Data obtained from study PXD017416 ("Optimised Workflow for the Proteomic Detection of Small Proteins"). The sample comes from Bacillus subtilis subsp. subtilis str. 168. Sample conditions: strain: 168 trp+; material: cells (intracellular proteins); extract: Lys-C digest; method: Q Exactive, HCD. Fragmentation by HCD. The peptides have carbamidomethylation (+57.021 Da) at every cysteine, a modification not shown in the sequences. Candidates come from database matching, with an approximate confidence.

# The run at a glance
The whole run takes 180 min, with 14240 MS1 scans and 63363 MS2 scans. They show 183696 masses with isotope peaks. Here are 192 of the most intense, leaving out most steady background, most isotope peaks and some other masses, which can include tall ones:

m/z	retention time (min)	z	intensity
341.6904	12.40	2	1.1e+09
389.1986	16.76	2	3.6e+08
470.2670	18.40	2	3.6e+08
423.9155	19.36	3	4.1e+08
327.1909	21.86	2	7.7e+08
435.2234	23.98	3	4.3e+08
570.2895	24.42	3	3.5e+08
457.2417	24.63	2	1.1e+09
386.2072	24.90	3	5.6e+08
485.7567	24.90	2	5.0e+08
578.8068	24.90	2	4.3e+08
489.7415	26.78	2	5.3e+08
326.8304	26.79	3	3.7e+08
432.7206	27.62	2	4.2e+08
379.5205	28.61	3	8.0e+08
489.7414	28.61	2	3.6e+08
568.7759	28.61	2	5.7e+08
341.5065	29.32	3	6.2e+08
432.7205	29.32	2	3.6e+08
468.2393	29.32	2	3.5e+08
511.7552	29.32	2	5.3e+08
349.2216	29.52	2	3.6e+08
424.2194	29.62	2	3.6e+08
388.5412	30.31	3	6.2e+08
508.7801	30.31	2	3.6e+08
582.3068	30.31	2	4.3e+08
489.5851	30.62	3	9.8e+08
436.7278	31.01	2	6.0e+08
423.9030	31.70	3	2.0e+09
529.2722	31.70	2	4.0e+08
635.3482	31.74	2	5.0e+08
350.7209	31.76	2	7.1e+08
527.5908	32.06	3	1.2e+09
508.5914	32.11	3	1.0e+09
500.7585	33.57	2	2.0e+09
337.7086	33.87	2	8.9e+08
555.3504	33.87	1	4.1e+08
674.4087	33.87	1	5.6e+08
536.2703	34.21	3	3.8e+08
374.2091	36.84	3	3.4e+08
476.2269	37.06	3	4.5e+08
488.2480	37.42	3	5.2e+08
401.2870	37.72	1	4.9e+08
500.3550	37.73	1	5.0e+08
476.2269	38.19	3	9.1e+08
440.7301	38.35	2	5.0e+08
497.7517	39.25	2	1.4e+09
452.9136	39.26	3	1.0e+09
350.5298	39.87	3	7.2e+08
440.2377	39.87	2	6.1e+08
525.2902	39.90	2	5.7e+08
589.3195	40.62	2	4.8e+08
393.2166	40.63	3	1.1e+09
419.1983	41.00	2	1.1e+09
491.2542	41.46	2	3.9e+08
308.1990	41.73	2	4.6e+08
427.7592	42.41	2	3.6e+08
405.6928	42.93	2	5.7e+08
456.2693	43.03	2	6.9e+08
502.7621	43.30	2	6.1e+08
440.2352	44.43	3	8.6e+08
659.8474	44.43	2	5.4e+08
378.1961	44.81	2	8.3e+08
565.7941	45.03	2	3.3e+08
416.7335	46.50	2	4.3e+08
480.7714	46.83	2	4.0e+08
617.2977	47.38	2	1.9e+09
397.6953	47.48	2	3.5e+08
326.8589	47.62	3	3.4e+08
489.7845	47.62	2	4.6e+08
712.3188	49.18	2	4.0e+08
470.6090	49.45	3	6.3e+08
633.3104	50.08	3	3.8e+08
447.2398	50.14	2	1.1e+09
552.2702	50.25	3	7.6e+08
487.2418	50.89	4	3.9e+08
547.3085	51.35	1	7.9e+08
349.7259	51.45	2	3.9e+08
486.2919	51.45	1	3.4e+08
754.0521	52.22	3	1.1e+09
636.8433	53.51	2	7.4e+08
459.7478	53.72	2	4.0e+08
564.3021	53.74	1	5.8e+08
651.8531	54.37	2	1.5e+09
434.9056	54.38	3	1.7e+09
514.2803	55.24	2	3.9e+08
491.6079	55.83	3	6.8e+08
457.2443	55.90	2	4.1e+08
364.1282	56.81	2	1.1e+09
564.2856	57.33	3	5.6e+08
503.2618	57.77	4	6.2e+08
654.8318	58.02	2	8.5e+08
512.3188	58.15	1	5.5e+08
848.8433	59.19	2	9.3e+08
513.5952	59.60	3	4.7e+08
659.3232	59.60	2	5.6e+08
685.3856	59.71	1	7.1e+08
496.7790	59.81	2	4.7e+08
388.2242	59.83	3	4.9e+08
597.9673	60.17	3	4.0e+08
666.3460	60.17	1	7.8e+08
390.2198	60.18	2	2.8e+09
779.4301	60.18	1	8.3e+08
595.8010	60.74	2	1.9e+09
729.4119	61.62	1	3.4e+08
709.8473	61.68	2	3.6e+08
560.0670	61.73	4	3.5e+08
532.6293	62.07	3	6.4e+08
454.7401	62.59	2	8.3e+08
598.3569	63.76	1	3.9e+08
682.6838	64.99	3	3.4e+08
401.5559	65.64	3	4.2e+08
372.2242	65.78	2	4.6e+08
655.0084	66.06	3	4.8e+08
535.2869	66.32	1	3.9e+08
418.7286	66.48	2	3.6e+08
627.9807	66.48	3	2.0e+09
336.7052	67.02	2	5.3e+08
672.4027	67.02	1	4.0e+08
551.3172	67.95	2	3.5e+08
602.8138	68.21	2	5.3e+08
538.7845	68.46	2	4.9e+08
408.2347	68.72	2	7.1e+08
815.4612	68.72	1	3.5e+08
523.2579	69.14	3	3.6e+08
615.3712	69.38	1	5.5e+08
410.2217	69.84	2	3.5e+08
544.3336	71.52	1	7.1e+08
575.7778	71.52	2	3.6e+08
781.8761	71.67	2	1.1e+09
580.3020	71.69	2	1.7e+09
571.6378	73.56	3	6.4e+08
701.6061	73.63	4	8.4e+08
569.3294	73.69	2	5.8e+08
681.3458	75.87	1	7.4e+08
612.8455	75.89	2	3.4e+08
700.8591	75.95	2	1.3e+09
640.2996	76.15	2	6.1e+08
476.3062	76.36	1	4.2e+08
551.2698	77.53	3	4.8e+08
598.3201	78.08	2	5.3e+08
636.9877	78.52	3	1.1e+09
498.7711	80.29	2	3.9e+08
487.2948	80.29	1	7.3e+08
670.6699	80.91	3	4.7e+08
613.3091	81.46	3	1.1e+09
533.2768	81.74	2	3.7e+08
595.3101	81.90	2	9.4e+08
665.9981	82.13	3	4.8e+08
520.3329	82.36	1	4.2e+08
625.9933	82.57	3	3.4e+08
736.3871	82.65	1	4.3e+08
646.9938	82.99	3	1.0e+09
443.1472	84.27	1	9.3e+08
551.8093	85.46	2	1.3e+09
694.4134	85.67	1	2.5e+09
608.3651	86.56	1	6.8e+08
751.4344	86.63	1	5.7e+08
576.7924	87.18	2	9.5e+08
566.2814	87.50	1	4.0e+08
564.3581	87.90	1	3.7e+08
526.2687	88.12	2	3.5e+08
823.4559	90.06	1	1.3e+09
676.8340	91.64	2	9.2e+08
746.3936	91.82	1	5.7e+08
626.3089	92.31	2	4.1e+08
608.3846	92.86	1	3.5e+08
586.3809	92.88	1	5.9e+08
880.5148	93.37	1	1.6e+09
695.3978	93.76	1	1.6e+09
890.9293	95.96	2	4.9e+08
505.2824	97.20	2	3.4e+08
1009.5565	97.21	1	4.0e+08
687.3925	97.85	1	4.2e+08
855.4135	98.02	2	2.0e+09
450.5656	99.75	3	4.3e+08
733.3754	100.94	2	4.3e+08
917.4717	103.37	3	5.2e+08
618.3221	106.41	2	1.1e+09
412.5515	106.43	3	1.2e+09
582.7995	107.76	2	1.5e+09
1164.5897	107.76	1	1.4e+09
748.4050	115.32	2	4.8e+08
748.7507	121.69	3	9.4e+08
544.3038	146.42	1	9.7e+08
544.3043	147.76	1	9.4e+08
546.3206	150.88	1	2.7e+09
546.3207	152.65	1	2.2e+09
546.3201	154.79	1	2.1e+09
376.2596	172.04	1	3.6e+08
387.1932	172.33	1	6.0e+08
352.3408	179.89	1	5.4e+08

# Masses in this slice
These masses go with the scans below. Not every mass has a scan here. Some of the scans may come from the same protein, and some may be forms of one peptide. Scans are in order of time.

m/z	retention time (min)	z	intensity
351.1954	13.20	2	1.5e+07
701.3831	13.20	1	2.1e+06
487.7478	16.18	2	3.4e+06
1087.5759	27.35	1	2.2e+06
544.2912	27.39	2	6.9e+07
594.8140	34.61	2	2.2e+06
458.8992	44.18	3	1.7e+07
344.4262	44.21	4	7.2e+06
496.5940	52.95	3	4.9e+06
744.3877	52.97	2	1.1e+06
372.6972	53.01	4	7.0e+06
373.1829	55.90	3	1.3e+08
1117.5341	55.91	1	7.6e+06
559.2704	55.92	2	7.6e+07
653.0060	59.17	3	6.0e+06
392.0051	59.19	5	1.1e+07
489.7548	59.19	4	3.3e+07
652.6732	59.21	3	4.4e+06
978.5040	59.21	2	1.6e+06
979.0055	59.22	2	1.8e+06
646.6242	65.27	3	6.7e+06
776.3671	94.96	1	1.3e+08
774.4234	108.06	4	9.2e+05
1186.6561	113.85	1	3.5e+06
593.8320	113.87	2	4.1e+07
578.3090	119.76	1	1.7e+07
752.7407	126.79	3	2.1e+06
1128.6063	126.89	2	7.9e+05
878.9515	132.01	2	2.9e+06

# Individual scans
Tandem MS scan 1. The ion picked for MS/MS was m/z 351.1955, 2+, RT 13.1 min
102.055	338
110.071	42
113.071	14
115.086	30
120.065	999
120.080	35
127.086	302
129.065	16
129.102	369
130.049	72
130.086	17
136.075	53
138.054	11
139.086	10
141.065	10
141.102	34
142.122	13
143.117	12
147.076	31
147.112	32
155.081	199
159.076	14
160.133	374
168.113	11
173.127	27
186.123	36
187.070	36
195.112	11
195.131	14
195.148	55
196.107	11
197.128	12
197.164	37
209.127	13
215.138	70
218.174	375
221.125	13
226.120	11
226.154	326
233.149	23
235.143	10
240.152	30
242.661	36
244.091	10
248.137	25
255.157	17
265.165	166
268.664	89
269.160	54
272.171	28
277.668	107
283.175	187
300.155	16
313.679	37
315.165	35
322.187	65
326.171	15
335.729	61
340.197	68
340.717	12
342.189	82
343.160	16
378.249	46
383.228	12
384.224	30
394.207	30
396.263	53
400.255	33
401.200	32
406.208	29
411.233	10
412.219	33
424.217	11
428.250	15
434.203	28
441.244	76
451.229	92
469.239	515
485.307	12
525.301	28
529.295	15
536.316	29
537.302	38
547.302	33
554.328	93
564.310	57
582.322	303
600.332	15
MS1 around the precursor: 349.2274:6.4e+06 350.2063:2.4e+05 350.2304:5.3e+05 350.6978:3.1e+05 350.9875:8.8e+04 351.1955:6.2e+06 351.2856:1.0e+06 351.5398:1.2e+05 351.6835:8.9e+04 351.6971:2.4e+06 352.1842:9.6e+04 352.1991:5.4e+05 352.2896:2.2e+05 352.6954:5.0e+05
Putative peptide: GPKGELT (95%)
Source protein: Large ribosomal subunit protein uL6 (rplF, P46898)
Explained peaks: 102.06 y_1-18, 120.07 y_1, 127.09 a_2, 155.08 b_2, 159.08 internal-GE-28, 186.12 internal-KG, 187.07 internal-GE, 215.14 y_2-18, 226.12 b_5-18^2, 226.15 internal-PK, 233.15 y_2, 265.17 b_3-18, 283.18 b_3, 300.16 internal-GEL, 313.68 y_6-18^2, 315.17 internal-KGE, 322.19 b_4-18, 340.20 b_4, 342.19 precursor-18^2, 401.20 y_4-18, 412.22 internal-PKGE, 428.25 internal-KGEL, 441.24 a_5, 451.23 b_5-18, 469.24 b_5, 525.30 internal-PKGEL, 529.30 y_5-18, 547.30 y_5, 554.33 a_6, 564.31 b_6-18, 582.32 b_6

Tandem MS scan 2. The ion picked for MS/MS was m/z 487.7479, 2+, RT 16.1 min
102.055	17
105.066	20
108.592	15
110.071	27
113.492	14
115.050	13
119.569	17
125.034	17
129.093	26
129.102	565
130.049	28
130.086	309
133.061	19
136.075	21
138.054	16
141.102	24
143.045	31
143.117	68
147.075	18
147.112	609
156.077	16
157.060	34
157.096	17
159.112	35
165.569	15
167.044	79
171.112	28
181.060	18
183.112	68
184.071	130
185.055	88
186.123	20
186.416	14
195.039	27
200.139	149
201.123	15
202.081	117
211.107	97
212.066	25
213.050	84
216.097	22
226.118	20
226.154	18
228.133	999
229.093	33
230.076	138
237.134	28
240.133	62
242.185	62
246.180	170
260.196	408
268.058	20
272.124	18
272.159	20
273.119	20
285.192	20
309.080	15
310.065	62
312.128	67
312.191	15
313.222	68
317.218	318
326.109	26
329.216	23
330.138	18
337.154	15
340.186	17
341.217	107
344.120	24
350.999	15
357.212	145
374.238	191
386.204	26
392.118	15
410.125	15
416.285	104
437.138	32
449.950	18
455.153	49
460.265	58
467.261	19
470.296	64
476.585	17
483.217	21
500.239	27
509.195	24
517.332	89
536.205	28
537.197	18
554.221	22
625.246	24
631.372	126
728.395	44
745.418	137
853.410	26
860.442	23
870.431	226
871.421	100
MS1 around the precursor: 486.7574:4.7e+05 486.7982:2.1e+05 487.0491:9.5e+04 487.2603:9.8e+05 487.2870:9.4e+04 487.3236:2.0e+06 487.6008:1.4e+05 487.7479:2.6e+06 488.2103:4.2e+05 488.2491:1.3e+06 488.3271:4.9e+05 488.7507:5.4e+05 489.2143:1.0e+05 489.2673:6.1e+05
Putative peptide: NDNNTVAVK (99%)
Source protein: Large ribosomal subunit protein uL6 (rplF, P46898)
Explained peaks: 129.10 y_1-18, 130.09 y_1-17, 147.11 y_1, 202.08 a_2, 212.07 b_2-18, 213.05 b_2-17, 230.08 b_2, 246.18 y_2, 272.16 internal-TVA, 312.13 internal-NNT-18, 317.22 y_3, 326.11 b_3-18, 330.14 internal-NNT, 344.12 b_3, 386.20 internal-NTVA, 416.29 y_4, 517.33 y_5, 631.37 y_6, 728.40 y_7-17, 745.42 y_7, 860.44 y_8

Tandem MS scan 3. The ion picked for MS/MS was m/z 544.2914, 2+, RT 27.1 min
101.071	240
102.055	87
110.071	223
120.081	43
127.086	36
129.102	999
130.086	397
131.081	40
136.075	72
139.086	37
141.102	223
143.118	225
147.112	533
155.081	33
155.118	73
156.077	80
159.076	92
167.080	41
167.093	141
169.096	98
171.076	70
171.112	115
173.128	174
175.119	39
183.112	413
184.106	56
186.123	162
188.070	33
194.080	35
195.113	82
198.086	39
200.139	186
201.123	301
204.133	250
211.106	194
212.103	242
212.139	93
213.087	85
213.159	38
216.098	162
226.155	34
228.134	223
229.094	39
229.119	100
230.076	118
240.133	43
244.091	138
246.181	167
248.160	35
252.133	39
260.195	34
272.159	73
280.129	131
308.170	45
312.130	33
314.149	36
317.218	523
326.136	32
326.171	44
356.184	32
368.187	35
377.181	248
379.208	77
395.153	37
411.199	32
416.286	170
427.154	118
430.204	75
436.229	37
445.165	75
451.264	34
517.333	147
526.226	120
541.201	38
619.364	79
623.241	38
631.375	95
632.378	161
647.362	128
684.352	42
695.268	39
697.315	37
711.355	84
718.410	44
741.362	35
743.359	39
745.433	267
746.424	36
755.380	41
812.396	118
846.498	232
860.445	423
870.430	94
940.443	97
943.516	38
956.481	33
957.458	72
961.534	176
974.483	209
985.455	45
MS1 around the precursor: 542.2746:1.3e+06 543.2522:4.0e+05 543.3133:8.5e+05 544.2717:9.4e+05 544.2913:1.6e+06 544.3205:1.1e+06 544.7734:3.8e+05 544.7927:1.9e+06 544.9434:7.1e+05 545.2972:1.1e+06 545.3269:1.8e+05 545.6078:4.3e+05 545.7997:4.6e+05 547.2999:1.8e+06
Relative to scan 2, this peptide measures about 113.09 Da heavier. Recurring here: that scan's y_1, y_2, y_3, y_4, y_5, y_6 and y_8.
Putative peptide: LNDNNTVAVK (99%)
Source protein: Large ribosomal subunit protein uL6 (rplF, P46898)
Explained peaks: 129.10 y_1-18, 130.09 y_1-17, 147.11 y_1, 200.14 a_2, 211.11 b_2-17, 228.13 b_2, 246.18 y_2, 272.16 internal-TVA, 317.22 y_3, 326.14 b_3-17, 416.29 y_4, 445.17 internal-DNNT, 517.33 y_5, 631.38 y_6, 860.45 y_8, 956.48 y_9-18, 957.46 y_9-17, 974.48 y_9

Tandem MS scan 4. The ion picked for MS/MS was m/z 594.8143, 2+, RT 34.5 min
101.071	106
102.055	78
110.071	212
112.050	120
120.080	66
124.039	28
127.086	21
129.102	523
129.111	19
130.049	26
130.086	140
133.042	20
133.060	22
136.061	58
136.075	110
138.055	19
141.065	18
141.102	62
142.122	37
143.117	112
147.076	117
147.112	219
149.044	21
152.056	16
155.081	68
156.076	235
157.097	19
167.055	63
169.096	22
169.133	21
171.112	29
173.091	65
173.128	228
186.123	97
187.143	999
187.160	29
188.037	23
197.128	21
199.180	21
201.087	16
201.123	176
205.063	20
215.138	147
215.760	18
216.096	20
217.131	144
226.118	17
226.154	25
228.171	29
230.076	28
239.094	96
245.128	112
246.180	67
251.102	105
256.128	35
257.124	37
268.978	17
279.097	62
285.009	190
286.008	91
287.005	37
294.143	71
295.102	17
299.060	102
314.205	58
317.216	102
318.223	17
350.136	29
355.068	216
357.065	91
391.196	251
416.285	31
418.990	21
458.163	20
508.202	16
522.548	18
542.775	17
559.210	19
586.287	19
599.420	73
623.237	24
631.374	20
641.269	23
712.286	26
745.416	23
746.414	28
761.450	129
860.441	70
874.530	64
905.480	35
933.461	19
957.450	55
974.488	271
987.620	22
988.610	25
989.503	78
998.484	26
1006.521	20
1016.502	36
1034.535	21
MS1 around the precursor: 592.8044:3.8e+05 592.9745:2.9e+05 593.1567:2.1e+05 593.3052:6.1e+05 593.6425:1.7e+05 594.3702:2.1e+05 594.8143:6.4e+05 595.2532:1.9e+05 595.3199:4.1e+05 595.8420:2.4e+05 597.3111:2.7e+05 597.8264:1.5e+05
Relative to scan 3, the neutral mass is about 101.05 Da heavier. Recurring here: scan 3's y_1, y_2, y_3, y_4, y_6, y_8 and y_9.
Putative peptide: TLNDNNTVAVK (99%)
Source protein: Large ribosomal subunit protein uL6 (rplF, P46898)
Explained peaks: 129.10 y_1-18, 130.09 y_1-17, 147.11 y_1, 187.14 a_2, 197.13 b_2-18, 215.14 b_2, 228.17 y_2-18, 246.18 y_2, 317.22 y_3, 416.29 y_4, 458.16 internal-NDNN, 631.37 y_6, 745.42 y_7, 860.44 y_8, 974.49 y_9

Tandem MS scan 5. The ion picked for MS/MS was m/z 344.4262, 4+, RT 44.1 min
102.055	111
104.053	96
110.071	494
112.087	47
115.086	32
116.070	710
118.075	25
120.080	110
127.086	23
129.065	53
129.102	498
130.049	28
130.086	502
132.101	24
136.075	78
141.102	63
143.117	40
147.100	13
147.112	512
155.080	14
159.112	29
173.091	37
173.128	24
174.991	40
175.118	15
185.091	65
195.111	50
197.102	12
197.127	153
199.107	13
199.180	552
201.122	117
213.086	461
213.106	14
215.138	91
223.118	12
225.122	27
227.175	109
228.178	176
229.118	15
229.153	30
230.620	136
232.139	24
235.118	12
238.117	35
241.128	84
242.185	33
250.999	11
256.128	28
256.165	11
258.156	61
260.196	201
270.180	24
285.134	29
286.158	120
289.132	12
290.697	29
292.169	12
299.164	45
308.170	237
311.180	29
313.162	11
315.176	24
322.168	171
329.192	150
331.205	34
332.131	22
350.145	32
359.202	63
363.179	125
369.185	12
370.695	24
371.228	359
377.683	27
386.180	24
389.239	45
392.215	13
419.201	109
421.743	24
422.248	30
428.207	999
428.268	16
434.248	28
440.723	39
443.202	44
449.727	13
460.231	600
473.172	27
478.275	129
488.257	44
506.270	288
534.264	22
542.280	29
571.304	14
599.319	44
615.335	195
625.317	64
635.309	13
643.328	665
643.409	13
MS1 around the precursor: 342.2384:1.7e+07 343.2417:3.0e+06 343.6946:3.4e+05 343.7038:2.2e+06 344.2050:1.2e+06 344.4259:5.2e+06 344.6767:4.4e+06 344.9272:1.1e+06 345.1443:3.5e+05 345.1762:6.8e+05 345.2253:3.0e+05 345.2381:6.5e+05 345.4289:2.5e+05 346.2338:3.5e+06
Putative peptide: TRTFHPDMEIK (99%)
Source protein: Large ribosomal subunit protein uL6 (rplF, P46898)
Explained peaks: 102.06 immonium E, 104.05 immonium M, 110.07 immonium H, 112.09 immonium R-17, 120.08 immonium F, 129.10 y_1-18, 130.09 y_1-17, 147.11 y_1, 185.09 internal-PD-28, 213.09 internal-PD, 235.12 internal-HP, 241.13 b_2-17, 242.19 y_2-18, 258.16 b_2, 260.20 y_2, 285.13 internal-FH, 313.16 b_5-18^2, 322.17 b_5^2, 331.21 a_3, 350.15 internal-HPD, 359.20 b_3, 370.70 b_6^2, 371.23 y_3-18, 386.18 internal-TFH, 389.24 y_3, 419.20 b_7-18^2, 428.21 b_7^2, 478.28 a_4, 488.26 b_4-18, 506.27 b_4, 542.28 internal-RTFH, 615.34 a_5, 625.32 b_5-18, 635.31 y_5, 643.33 b_5

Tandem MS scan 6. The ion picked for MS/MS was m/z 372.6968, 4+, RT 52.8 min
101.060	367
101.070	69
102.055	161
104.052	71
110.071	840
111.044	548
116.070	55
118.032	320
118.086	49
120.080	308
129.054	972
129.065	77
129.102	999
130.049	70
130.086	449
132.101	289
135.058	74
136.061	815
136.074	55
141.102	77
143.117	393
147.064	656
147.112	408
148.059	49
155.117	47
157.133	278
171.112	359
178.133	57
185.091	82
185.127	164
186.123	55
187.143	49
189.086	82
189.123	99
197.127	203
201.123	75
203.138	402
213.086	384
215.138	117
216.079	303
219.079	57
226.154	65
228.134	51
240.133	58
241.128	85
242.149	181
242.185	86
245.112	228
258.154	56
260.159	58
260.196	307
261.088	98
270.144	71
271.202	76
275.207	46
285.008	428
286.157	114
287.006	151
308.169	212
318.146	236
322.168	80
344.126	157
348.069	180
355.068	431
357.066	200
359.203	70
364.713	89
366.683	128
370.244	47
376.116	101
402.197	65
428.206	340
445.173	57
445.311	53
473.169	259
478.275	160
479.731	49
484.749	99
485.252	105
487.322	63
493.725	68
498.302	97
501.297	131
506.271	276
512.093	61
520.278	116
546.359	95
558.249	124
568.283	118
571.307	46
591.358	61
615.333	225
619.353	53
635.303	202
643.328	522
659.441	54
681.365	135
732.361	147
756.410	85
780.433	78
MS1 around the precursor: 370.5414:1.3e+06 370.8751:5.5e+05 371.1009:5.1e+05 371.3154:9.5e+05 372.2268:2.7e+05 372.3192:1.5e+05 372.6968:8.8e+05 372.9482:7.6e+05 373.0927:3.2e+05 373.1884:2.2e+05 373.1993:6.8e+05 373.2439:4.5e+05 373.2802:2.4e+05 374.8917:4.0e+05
Relative to scan 5, this peptide measures about 113.08 Da heavier. Recurring here: that scan's y_1, y_2 and y_5. Moved by the same mass, divided by the ion's charge: that scan's b_4 to 619.35 (b_5 here), b_5 to 756.41 (b_6 here), b_7^2 to 484.75 (b_8^2 here).
Putative peptide: LTRTFHPDMEIK (99%)
Source protein: Large ribosomal subunit protein uL6 (rplF, P46898)
Explained peaks: 102.06 immonium E, 104.05 immonium M, 110.07 immonium H, 120.08 immonium F, 129.10 y_1-18, 130.09 y_1-17, 147.11 y_1, 186.12 b_3^2, 187.14 a_2, 197.13 b_2-18, 215.14 b_2, 228.13 b_4-17^2, 242.19 y_2-18, 260.20 y_2, 366.68 y_6^2, 484.75 b_8^2, 485.25 b_8^2+i, 520.28 y_4, 591.36 a_5, 619.35 b_5, 635.30 y_5, 732.36 y_6, 756.41 b_6

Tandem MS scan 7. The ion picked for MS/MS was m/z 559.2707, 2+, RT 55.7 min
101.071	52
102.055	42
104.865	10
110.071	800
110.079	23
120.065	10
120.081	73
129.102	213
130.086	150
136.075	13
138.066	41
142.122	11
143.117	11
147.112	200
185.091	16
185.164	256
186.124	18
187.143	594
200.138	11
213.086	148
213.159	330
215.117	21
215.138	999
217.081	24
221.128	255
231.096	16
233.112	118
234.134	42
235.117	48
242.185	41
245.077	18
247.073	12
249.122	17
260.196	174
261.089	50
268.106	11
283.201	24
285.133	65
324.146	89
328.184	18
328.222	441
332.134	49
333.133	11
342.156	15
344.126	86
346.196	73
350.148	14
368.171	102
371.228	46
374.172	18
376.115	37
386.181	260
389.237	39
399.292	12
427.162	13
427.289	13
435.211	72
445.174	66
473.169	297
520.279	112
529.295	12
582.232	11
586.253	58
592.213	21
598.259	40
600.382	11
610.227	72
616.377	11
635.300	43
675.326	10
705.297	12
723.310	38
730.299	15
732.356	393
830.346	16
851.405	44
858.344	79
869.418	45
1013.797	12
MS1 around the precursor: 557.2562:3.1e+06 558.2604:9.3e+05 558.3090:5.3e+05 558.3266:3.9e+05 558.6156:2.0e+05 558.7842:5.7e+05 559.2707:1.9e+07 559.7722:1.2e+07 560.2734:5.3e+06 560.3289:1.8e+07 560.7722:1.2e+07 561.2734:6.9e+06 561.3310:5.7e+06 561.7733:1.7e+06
Compared with scan 5, this peptide measures about 257.15 Da lighter. Recurring here: that scan's y_1, y_2, y_3 and y_5. Shifted by that mass: scan 5's b_4 to 249.12 (b_2 here), b_5 to 386.18 (b_3 here).
Putative peptide: TFHPDMEIK (99%)
Source protein: Large ribosomal subunit protein uL6 (rplF, P46898)
Explained peaks: 102.06 immonium E, 110.07 immonium H, 120.08 immonium F, 129.10 y_1-18, 130.09 y_1-17, 147.11 y_1, 221.13 a_2, 233.11 b_4-18^2, 242.19 y_2-18, 249.12 b_2, 260.20 y_2, 344.13 internal-PDM, 368.17 b_3-18, 371.23 y_3-18, 374.17 internal-MEI, 376.12 internal-DME, 386.18 b_3, 389.24 y_3, 435.21 y_7^2, 473.17 internal-PDME, 520.28 y_4, 586.25 internal-PDMEI, 598.26 b_5, 635.30 y_5, 732.36 y_6, 830.35 a_7, 851.41 y_7-18, 858.34 b_7, 869.42 y_7

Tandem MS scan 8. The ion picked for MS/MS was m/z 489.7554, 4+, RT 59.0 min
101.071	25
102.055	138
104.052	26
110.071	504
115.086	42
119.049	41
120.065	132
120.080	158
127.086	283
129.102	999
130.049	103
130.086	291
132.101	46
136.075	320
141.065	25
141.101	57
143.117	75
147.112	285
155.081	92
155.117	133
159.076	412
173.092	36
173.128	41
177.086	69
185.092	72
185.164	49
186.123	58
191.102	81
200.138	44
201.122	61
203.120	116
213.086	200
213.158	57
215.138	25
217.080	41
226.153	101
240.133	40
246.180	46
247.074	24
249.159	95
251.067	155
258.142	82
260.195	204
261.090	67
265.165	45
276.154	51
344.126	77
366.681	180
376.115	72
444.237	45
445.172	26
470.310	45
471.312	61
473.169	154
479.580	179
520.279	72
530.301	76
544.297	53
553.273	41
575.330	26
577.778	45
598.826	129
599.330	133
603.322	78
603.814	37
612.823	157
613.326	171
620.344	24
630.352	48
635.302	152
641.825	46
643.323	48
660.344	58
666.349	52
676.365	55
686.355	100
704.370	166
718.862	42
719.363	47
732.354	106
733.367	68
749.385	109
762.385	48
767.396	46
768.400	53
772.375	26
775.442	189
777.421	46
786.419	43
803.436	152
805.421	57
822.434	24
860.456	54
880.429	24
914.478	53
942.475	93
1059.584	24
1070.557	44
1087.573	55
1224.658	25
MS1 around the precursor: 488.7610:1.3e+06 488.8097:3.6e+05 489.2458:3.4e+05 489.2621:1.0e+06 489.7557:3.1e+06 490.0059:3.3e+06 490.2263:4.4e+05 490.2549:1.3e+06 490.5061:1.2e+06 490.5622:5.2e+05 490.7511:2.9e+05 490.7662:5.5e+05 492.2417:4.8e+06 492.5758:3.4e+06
Against scan 6, the neutral mass is about 468.23 Da heavier. The peaks in common include scan 6's y_1, y_2, y_4, y_5, y_6 and y_6^2. Moved by the same mass, divided by the ion's charge: that scan's b_5 to 1087.57 (b_10 here), b_6 to 1224.66 (b_11 here), b_8^2 to 718.86 (b_13^2 here).
Putative peptide: GPKGELTRTFHPDMEIK (90%)
Source protein: Large ribosomal subunit protein uL6 (rplF, P46898)
Explained peaks: 102.06 immonium E, 104.05 immonium M, 110.07 immonium H, 120.08 immonium F, 127.09 a_2, 129.10 y_1-18, 130.09 y_1-17, 147.11 y_1, 155.08 b_2, 260.20 y_2, 265.17 b_3-18, 344.13 internal-PDM, 366.68 y_6^2, 376.12 internal-DME, 473.17 internal-PDME, 479.58 b_13^3, 520.28 y_4, 544.30 b_10^2, 603.81 b_11-18^2, 612.82 b_11^2, 613.33 b_11^2+i, 635.30 y_5, 666.35 b_7-17, 718.86 b_13^2, 719.36 b_13^2+i, 732.35 y_6, 822.43 b_8-17, 1059.58 a_10, 1070.56 b_10-17, 1087.57 b_10, 1224.66 b_11

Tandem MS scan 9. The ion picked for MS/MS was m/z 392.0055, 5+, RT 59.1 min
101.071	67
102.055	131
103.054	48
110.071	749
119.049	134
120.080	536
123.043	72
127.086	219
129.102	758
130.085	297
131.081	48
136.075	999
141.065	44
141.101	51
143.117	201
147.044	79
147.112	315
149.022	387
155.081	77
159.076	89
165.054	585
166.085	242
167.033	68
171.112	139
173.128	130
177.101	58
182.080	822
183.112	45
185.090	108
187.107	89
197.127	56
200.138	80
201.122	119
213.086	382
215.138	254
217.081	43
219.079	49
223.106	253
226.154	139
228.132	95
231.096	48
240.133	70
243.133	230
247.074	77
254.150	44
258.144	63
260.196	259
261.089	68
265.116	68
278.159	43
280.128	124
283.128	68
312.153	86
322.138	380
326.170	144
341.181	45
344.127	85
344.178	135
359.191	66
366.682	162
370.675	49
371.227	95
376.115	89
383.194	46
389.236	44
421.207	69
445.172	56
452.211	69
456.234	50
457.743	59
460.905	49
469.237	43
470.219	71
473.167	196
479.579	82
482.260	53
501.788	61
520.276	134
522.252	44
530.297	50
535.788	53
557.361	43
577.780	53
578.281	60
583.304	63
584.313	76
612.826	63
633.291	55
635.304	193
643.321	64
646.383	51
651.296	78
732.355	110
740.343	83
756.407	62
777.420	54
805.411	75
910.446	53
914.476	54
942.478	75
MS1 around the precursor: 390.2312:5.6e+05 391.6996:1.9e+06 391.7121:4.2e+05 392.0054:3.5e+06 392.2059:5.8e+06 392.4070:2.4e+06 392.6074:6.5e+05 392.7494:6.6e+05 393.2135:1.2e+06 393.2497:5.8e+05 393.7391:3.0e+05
Same neutral mass as scan 8, at another charge and at about the same time. Recurring here: scan 8's b_11^2, b_13^3, y_1, y_2, y_4, y_5, y_6 and y_6^2.
Putative peptide: GPKGELTRTFHPDMEIK (98%)
Source protein: Large ribosomal subunit protein uL6 (rplF, P46898)
Explained peaks: 102.06 immonium E, 110.07 immonium H, 120.08 immonium F, 127.09 a_2, 129.10 y_1-18, 130.09 y_1-17, 147.11 y_1, 155.08 b_2, 260.20 y_2, 326.17 internal-ELT-18, 344.13 internal-PDM, 344.18 internal-ELT, 366.68 y_6^2, 371.23 y_3-18, 376.12 internal-DME, 389.24 y_3, 452.21 b_5-17, 469.24 b_5, 473.17 internal-PDME, 479.58 b_13^3, 520.28 y_4, 612.83 b_11^2, 635.30 y_5, 732.36 y_6

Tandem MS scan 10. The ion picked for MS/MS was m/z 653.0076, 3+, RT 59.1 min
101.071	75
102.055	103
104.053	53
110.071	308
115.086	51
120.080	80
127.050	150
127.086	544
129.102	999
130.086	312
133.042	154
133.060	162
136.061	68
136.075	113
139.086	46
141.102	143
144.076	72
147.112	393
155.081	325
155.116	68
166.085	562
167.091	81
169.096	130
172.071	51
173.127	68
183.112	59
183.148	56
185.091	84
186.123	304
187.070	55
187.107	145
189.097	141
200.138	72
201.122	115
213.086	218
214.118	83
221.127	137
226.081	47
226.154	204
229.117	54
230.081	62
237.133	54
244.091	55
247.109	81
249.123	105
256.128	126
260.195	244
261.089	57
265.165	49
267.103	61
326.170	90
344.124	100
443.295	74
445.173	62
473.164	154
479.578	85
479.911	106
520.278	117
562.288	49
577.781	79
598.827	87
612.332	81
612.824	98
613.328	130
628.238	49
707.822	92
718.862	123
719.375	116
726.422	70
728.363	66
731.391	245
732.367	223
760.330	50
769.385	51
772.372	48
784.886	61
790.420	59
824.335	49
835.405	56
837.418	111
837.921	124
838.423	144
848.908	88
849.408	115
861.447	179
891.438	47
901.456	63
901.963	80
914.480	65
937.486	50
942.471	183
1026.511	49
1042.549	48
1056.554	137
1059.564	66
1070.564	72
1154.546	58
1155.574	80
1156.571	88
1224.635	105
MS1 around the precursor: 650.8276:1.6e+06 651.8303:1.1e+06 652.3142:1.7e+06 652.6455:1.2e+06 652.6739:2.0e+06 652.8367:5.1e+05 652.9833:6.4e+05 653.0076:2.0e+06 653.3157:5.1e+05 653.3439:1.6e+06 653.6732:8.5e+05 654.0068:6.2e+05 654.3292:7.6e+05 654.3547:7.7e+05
Putative peptide: GPKGELTRTFHPDMEIK picked at isotope +1 (75%) / none of these (25%)
Source protein: Large ribosomal subunit protein uL6 (rplF, P46898), if the peptide is right
Explained peaks: 102.06 immonium E, 104.05 immonium M, 110.07 immonium H, 120.08 immonium F, 127.09 a_2, 129.10 y_1-18, 130.09 y_1-17, 147.11 y_1, 155.08 b_2, 260.20 y_2, 265.17 b_3-18, 344.12 internal-PDM, 473.16 internal-PDME, 520.28 y_4, 612.82 b_11^2, 613.33 b_11^2+i, 718.86 b_13^2, 732.37 y_6, 837.42 y_14^2, 837.92 y_14^2+i, 838.42 y_14^2+2i, 848.91 b_15^2, 849.41 b_15^2+i, 901.46 y_15^2, 901.96 y_15^2+i, 1070.56 b_10-17, 1224.64 b_11

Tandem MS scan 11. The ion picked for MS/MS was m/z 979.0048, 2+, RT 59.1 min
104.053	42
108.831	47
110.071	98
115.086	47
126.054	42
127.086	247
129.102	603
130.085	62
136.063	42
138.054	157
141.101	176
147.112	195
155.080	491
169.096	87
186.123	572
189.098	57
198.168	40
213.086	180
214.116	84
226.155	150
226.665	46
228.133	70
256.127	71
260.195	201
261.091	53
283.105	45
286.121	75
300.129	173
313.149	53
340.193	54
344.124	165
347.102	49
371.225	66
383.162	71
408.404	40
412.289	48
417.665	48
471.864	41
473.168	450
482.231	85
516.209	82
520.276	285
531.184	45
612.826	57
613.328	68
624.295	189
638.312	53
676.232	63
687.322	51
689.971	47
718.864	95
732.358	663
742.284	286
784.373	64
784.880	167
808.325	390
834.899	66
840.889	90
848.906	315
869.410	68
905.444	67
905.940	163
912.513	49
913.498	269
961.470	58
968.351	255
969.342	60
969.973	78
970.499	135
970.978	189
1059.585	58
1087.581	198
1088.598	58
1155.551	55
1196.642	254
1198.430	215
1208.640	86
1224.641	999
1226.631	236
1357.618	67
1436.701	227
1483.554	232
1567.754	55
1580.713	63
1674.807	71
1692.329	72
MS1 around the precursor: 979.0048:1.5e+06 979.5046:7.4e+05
Putative peptide: GPKGELTRTFHPDMEIK picked at isotope +1 (99%)
Source protein: Large ribosomal subunit protein uL6 (rplF, P46898)
Explained peaks: 104.05 immonium M, 110.07 immonium H, 127.09 a_2, 129.10 y_1-18, 130.09 y_1-17, 147.11 y_1, 155.08 b_2, 260.20 y_2, 340.19 b_4, 344.12 internal-PDM, 371.23 y_3-18, 473.17 internal-PDME, 520.28 y_4, 612.83 b_11^2, 613.33 b_11^2+i, 718.86 b_13^2, 732.36 y_6, 784.37 b_14^2, 784.88 b_14^2+i, 848.91 b_15^2, 869.41 y_7, 905.44 b_16^2, 905.94 b_16^2+i, 969.97 precursor-17^2, 1059.59 a_10, 1087.58 b_10, 1196.64 a_11, 1224.64 b_11, 1436.70 b_13, 1567.75 b_14

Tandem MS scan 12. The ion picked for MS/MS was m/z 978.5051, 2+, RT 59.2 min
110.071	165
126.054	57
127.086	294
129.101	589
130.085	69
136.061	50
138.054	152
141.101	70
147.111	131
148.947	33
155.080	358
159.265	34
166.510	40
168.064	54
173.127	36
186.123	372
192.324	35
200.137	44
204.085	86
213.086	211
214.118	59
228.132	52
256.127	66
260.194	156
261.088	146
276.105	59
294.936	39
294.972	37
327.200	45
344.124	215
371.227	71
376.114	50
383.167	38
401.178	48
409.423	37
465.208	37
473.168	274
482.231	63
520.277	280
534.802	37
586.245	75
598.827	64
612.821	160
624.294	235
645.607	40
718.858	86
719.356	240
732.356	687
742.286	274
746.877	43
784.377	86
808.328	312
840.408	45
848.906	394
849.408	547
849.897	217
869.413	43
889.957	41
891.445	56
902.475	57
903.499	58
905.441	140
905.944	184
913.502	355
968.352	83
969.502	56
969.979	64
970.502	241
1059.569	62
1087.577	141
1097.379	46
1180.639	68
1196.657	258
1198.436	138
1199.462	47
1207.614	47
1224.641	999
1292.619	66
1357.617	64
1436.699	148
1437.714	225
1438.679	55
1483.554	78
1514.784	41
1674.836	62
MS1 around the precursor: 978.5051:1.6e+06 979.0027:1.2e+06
Same neutral mass as scan 8, in a different charge state and at about the same time. The peaks in common include that scan's b_10, b_11, b_11^2, b_13^2, y_1, y_2, y_4 and y_6.
Putative peptide: GPKGELTRTFHPDMEIK (90%)
Source protein: Large ribosomal subunit protein uL6 (rplF, P46898)
Explained peaks: 110.07 immonium H, 127.09 a_2, 129.10 y_1-18, 130.09 y_1-17, 147.11 y_1, 155.08 b_2, 260.19 y_2, 344.12 internal-PDM, 371.23 y_3-18, 376.11 internal-DME, 473.17 internal-PDME, 520.28 y_4, 586.25 internal-PDMEI, 612.82 b_11^2, 718.86 b_13^2, 732.36 y_6, 784.38 b_14^2, 848.91 b_15^2, 849.41 b_15^2+i, 869.41 y_7, 905.44 b_16^2, 905.94 b_16^2+i, 969.50 precursor-18^2, 969.98 precursor-17^2, 1087.58 b_10, 1207.61 b_11-17, 1224.64 b_11, 1436.70 b_13, 1437.71 b_13+i

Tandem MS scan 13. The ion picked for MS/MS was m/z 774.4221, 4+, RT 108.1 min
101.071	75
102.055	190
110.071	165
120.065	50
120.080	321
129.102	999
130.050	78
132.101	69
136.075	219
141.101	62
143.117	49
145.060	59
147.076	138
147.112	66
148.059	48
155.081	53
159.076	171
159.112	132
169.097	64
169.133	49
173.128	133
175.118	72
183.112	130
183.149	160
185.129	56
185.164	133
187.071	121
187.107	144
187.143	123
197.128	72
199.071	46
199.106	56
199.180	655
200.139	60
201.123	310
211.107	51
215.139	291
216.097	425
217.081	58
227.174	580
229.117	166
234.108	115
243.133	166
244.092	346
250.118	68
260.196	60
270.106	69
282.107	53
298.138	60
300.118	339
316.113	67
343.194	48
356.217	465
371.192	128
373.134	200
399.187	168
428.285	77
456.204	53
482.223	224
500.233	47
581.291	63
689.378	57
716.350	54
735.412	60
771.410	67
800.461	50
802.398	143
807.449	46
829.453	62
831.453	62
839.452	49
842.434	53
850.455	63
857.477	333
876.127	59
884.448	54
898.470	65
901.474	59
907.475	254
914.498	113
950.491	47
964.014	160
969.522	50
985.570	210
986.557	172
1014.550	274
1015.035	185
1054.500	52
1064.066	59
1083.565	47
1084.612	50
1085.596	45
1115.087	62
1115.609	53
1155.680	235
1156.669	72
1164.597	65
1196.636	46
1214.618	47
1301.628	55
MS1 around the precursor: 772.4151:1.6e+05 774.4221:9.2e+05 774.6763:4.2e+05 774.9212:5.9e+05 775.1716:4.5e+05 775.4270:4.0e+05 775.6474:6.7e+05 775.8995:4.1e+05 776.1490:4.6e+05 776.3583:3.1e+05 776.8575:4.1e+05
Putative peptide: LLEIPSDVTVTLNDN(+0.98)NTVAVKGPKGELTR (55%) / LLEIPSDVTVTLN(+0.98)DNNTVAVKGPKGELTR (20%) / LLEIPSDVTVTLNDNN(+0.98)TVAVKGPKGELTR (20%)
Same sequence; the site is what is uncertain.
Source protein: Large ribosomal subunit protein uL6 (rplF, P46898)
Explained peaks (best match): 102.06 immonium E, 175.12 y_1, 199.18 a_2, 227.17 b_2, 282.11 internal-PSD-18, 300.12 internal-PSD, 356.22 b_3, 399.19 internal-PSDV, 500.23 internal-PSDVT, 735.41 y_14^2, 800.46 y_7, 850.46 y_16^2, 857.48 y_8, 876.13 y_25^3, 898.47 y_17-18^2, 907.48 y_17^2, 964.01 y_18^2, 985.57 y_9, 1014.55 y_19^2, 1064.07 y_20^2, 1155.68 y_11, 1196.64 b_23^2

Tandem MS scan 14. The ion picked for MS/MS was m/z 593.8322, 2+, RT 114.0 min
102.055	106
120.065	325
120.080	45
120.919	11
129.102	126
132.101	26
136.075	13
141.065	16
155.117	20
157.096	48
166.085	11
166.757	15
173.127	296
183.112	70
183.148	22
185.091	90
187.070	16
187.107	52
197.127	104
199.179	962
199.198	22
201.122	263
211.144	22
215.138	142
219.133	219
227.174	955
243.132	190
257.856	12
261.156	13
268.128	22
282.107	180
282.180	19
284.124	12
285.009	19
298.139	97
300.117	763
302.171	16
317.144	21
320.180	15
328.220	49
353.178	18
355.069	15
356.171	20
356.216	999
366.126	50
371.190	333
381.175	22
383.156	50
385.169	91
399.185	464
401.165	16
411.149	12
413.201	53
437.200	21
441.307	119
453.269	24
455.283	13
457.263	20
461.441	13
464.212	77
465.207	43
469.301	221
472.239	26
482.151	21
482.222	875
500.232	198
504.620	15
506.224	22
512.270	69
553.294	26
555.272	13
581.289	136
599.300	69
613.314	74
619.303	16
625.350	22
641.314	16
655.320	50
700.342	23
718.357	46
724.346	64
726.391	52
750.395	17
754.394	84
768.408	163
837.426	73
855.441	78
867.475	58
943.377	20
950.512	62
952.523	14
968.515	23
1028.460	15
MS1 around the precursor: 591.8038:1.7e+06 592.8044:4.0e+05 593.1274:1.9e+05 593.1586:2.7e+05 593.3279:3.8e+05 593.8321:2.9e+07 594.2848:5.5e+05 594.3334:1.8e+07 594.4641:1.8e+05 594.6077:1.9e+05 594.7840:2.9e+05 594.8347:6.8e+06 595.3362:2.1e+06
Putative peptide: LLEIPSDVTVT (99%)
Source protein: Large ribosomal subunit protein uL6 (rplF, P46898)
Explained peaks: 102.06 y_1-18, 120.07 y_1, 157.10 internal-PS-28, 183.15 internal-IP-28, 185.09 internal-PS, 199.18 a_2, 201.12 y_2-18, 211.14 internal-IP, 215.14 internal-LE-28, 219.13 y_2, 227.17 b_2, 243.13 internal-LE, 282.11 internal-PSD-18, 300.12 internal-PSD, 302.17 y_3-18, 320.18 y_3, 328.22 a_3, 356.22 b_3, 399.19 internal-PSDV, 413.20 internal-IPSD, 441.31 a_4, 453.27 internal-LEIP, 469.30 b_4, 500.23 internal-PSDVT, 599.30 internal-PSDVTV, 700.34 y_7-18, 718.36 y_7, 750.40 b_7-18, 768.41 b_7, 867.48 b_8, 950.51 b_9-18

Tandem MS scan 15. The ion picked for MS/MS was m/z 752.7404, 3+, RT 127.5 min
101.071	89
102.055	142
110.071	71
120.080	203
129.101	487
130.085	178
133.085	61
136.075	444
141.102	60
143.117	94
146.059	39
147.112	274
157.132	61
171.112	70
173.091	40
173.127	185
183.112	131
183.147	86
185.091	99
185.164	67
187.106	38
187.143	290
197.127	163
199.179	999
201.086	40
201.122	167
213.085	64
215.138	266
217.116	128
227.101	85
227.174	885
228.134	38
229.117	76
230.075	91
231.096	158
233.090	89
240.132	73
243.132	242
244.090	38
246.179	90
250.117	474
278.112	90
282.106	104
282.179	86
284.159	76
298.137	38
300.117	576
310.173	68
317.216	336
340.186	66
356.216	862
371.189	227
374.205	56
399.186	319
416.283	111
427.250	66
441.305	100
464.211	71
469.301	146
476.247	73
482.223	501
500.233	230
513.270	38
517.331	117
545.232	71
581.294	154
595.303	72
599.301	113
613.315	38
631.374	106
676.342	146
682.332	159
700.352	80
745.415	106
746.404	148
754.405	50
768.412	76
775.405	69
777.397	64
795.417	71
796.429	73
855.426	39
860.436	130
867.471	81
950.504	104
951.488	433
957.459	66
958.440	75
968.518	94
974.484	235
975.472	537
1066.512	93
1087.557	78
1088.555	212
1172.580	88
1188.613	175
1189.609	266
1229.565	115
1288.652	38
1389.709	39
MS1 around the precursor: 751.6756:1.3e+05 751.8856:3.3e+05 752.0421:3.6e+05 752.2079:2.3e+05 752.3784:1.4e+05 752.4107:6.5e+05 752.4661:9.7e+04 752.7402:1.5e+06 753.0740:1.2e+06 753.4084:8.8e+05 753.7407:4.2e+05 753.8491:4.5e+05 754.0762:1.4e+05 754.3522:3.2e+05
Against scan 4, the neutral mass is about 1067.59 Da heavier. Shared peaks include that scan's y_1, y_2, y_3, y_4, y_6, y_7 and y_8.
Putative peptide: LLEIPSDVTVTLN(+0.98)DNNTVAVK (95%)
Source protein: Large ribosomal subunit protein uL6 (rplF, P46898)
Explained peaks: 102.06 immonium E, 129.10 y_1-18, 130.09 y_1-17, 147.11 y_1, 199.18 a_2, 227.17 b_2, 246.18 y_2, 282.11 internal-PSD-18, 300.12 internal-PSD, 317.22 y_3, 340.19 internal-EIP, 356.22 b_3, 399.19 internal-PSDV, 416.28 y_4, 441.31 a_4, 469.30 b_4, 500.23 internal-PSDVT, 517.33 y_5, 595.30 y_11^2, 599.30 internal-PSDVTV, 631.37 y_6, 745.42 y_7, 768.41 b_7, 860.44 y_8, 867.47 b_8, 950.50 b_9-18, 957.46 y_9-18, 958.44 y_9-17, 968.52 b_9, 975.47 y_9, 1088.56 y_10, 1172.58 y_11-17, 1189.61 y_11, 1288.65 y_12, 1389.71 y_13

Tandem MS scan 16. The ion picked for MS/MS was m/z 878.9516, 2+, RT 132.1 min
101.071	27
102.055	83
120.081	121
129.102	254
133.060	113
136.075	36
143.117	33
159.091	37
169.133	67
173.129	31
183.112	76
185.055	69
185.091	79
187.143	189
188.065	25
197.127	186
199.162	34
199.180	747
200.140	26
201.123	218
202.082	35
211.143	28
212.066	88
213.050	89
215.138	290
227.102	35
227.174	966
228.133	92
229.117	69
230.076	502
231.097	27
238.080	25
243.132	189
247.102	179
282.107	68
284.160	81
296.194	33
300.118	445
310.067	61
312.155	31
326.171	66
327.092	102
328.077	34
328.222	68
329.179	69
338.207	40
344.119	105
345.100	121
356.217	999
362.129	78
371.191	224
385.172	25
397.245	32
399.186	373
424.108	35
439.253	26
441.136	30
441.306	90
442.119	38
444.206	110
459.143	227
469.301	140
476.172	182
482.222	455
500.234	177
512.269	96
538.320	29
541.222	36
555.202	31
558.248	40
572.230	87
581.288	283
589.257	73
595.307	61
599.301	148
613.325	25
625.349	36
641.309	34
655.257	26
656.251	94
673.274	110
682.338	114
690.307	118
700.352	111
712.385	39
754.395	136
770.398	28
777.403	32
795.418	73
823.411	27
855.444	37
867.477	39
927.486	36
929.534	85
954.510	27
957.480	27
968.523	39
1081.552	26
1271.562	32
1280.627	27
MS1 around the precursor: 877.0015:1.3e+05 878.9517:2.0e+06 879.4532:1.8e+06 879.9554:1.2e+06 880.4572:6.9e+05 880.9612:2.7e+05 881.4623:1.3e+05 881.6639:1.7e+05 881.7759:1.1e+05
Relative to scan 14, the neutral mass is about 570.24 Da heavier. Shared peaks include that scan's b_2, b_3, b_4 and b_8. Shifted by that mass: that scan's y_1 to 690.31 (y_6 here).
Putative peptide: LLEIPSDVTVTLNDNN (99%)
Source protein: Large ribosomal subunit protein uL6 (rplF, P46898)
Explained peaks: 102.06 immonium E, 133.06 y_1, 173.13 internal-VT-28, 183.11 internal-VT-18, 185.09 internal-PS, 187.14 internal-TL-28, 197.13 internal-TL-18, 199.18 a_2, 200.14 internal-LN-28, 201.12 internal-VT, 211.14 internal-IP, 215.14 internal-TL, 227.17 b_2, 228.13 internal-LN, 230.08 y_2-17, 243.13 internal-LE, 247.10 y_2, 282.11 internal-PSD-18, 300.12 internal-PSD, 328.22 a_3, 329.18 internal-TLN, 338.21 b_3-18, 344.12 y_3-18, 345.10 y_3-17, 356.22 b_3, 362.13 y_3, 399.19 internal-PSDV, 441.31 a_4, 444.21 internal-TLND, 459.14 y_4-17, 469.30 b_4, 476.17 y_4, 500.23 internal-PSDVT, 572.23 y_5-17, 589.26 y_5, 599.30 internal-PSDVTV, 673.27 y_6-17, 690.31 y_6, 867.48 b_8, 968.52 b_9, 1271.56 y_12-17

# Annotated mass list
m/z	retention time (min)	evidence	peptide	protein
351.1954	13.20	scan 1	GPKGELT	rplF
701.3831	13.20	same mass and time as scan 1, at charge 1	GPKGELT	rplF
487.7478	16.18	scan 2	NDNNTVAVK	rplF
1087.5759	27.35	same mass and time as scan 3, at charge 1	LNDNNTVAVK	rplF
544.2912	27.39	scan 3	LNDNNTVAVK	rplF
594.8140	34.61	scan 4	TLNDNNTVAVK	rplF
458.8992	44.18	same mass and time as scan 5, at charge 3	TRTFHPDMEIK	rplF
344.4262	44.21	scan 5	TRTFHPDMEIK	rplF
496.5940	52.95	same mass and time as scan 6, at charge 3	LTRTFHPDMEIK	rplF
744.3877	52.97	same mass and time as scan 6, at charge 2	LTRTFHPDMEIK	rplF
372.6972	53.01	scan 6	LTRTFHPDMEIK	rplF
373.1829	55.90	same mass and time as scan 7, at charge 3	TFHPDMEIK	rplF
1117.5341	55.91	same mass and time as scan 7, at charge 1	TFHPDMEIK	rplF
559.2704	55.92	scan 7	TFHPDMEIK	rplF
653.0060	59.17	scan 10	GPKGELTRTFHPDMEIK picked at isotope +1 (uncertain)	rplF, if the peptide is right
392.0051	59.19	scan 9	GPKGELTRTFHPDMEIK	rplF
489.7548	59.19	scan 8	GPKGELTRTFHPDMEIK	rplF
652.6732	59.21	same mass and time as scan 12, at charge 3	GPKGELTRTFHPDMEIK	rplF
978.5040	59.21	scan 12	GPKGELTRTFHPDMEIK	rplF
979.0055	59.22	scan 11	GPKGELTRTFHPDMEIK picked at isotope +1	rplF
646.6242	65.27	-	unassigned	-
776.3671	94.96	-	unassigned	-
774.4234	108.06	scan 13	LLEIPSDVTVTLNDN(+0.98)NTVAVKGPKGELTR (site uncertain)	rplF
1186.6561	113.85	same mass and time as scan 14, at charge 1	LLEIPSDVTVT	rplF
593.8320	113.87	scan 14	LLEIPSDVTVT	rplF
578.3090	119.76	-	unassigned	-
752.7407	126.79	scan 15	LLEIPSDVTVTLN(+0.98)DNNTVAVK	rplF
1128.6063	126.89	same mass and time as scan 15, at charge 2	LLEIPSDVTVTLN(+0.98)DNNTVAVK	rplF
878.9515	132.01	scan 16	LLEIPSDVTVTLNDNN	rplF

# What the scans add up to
- Scans 1, 2, 3, 4, 5, 6, 7, 8, 9, 11, 12, 13, 14, 15 and 16: 12 peptides of Large ribosomal subunit protein uL6 (rplF, P46898). These scans cover residues 8-45 of its 179 residues. Scan 10 may belong here too.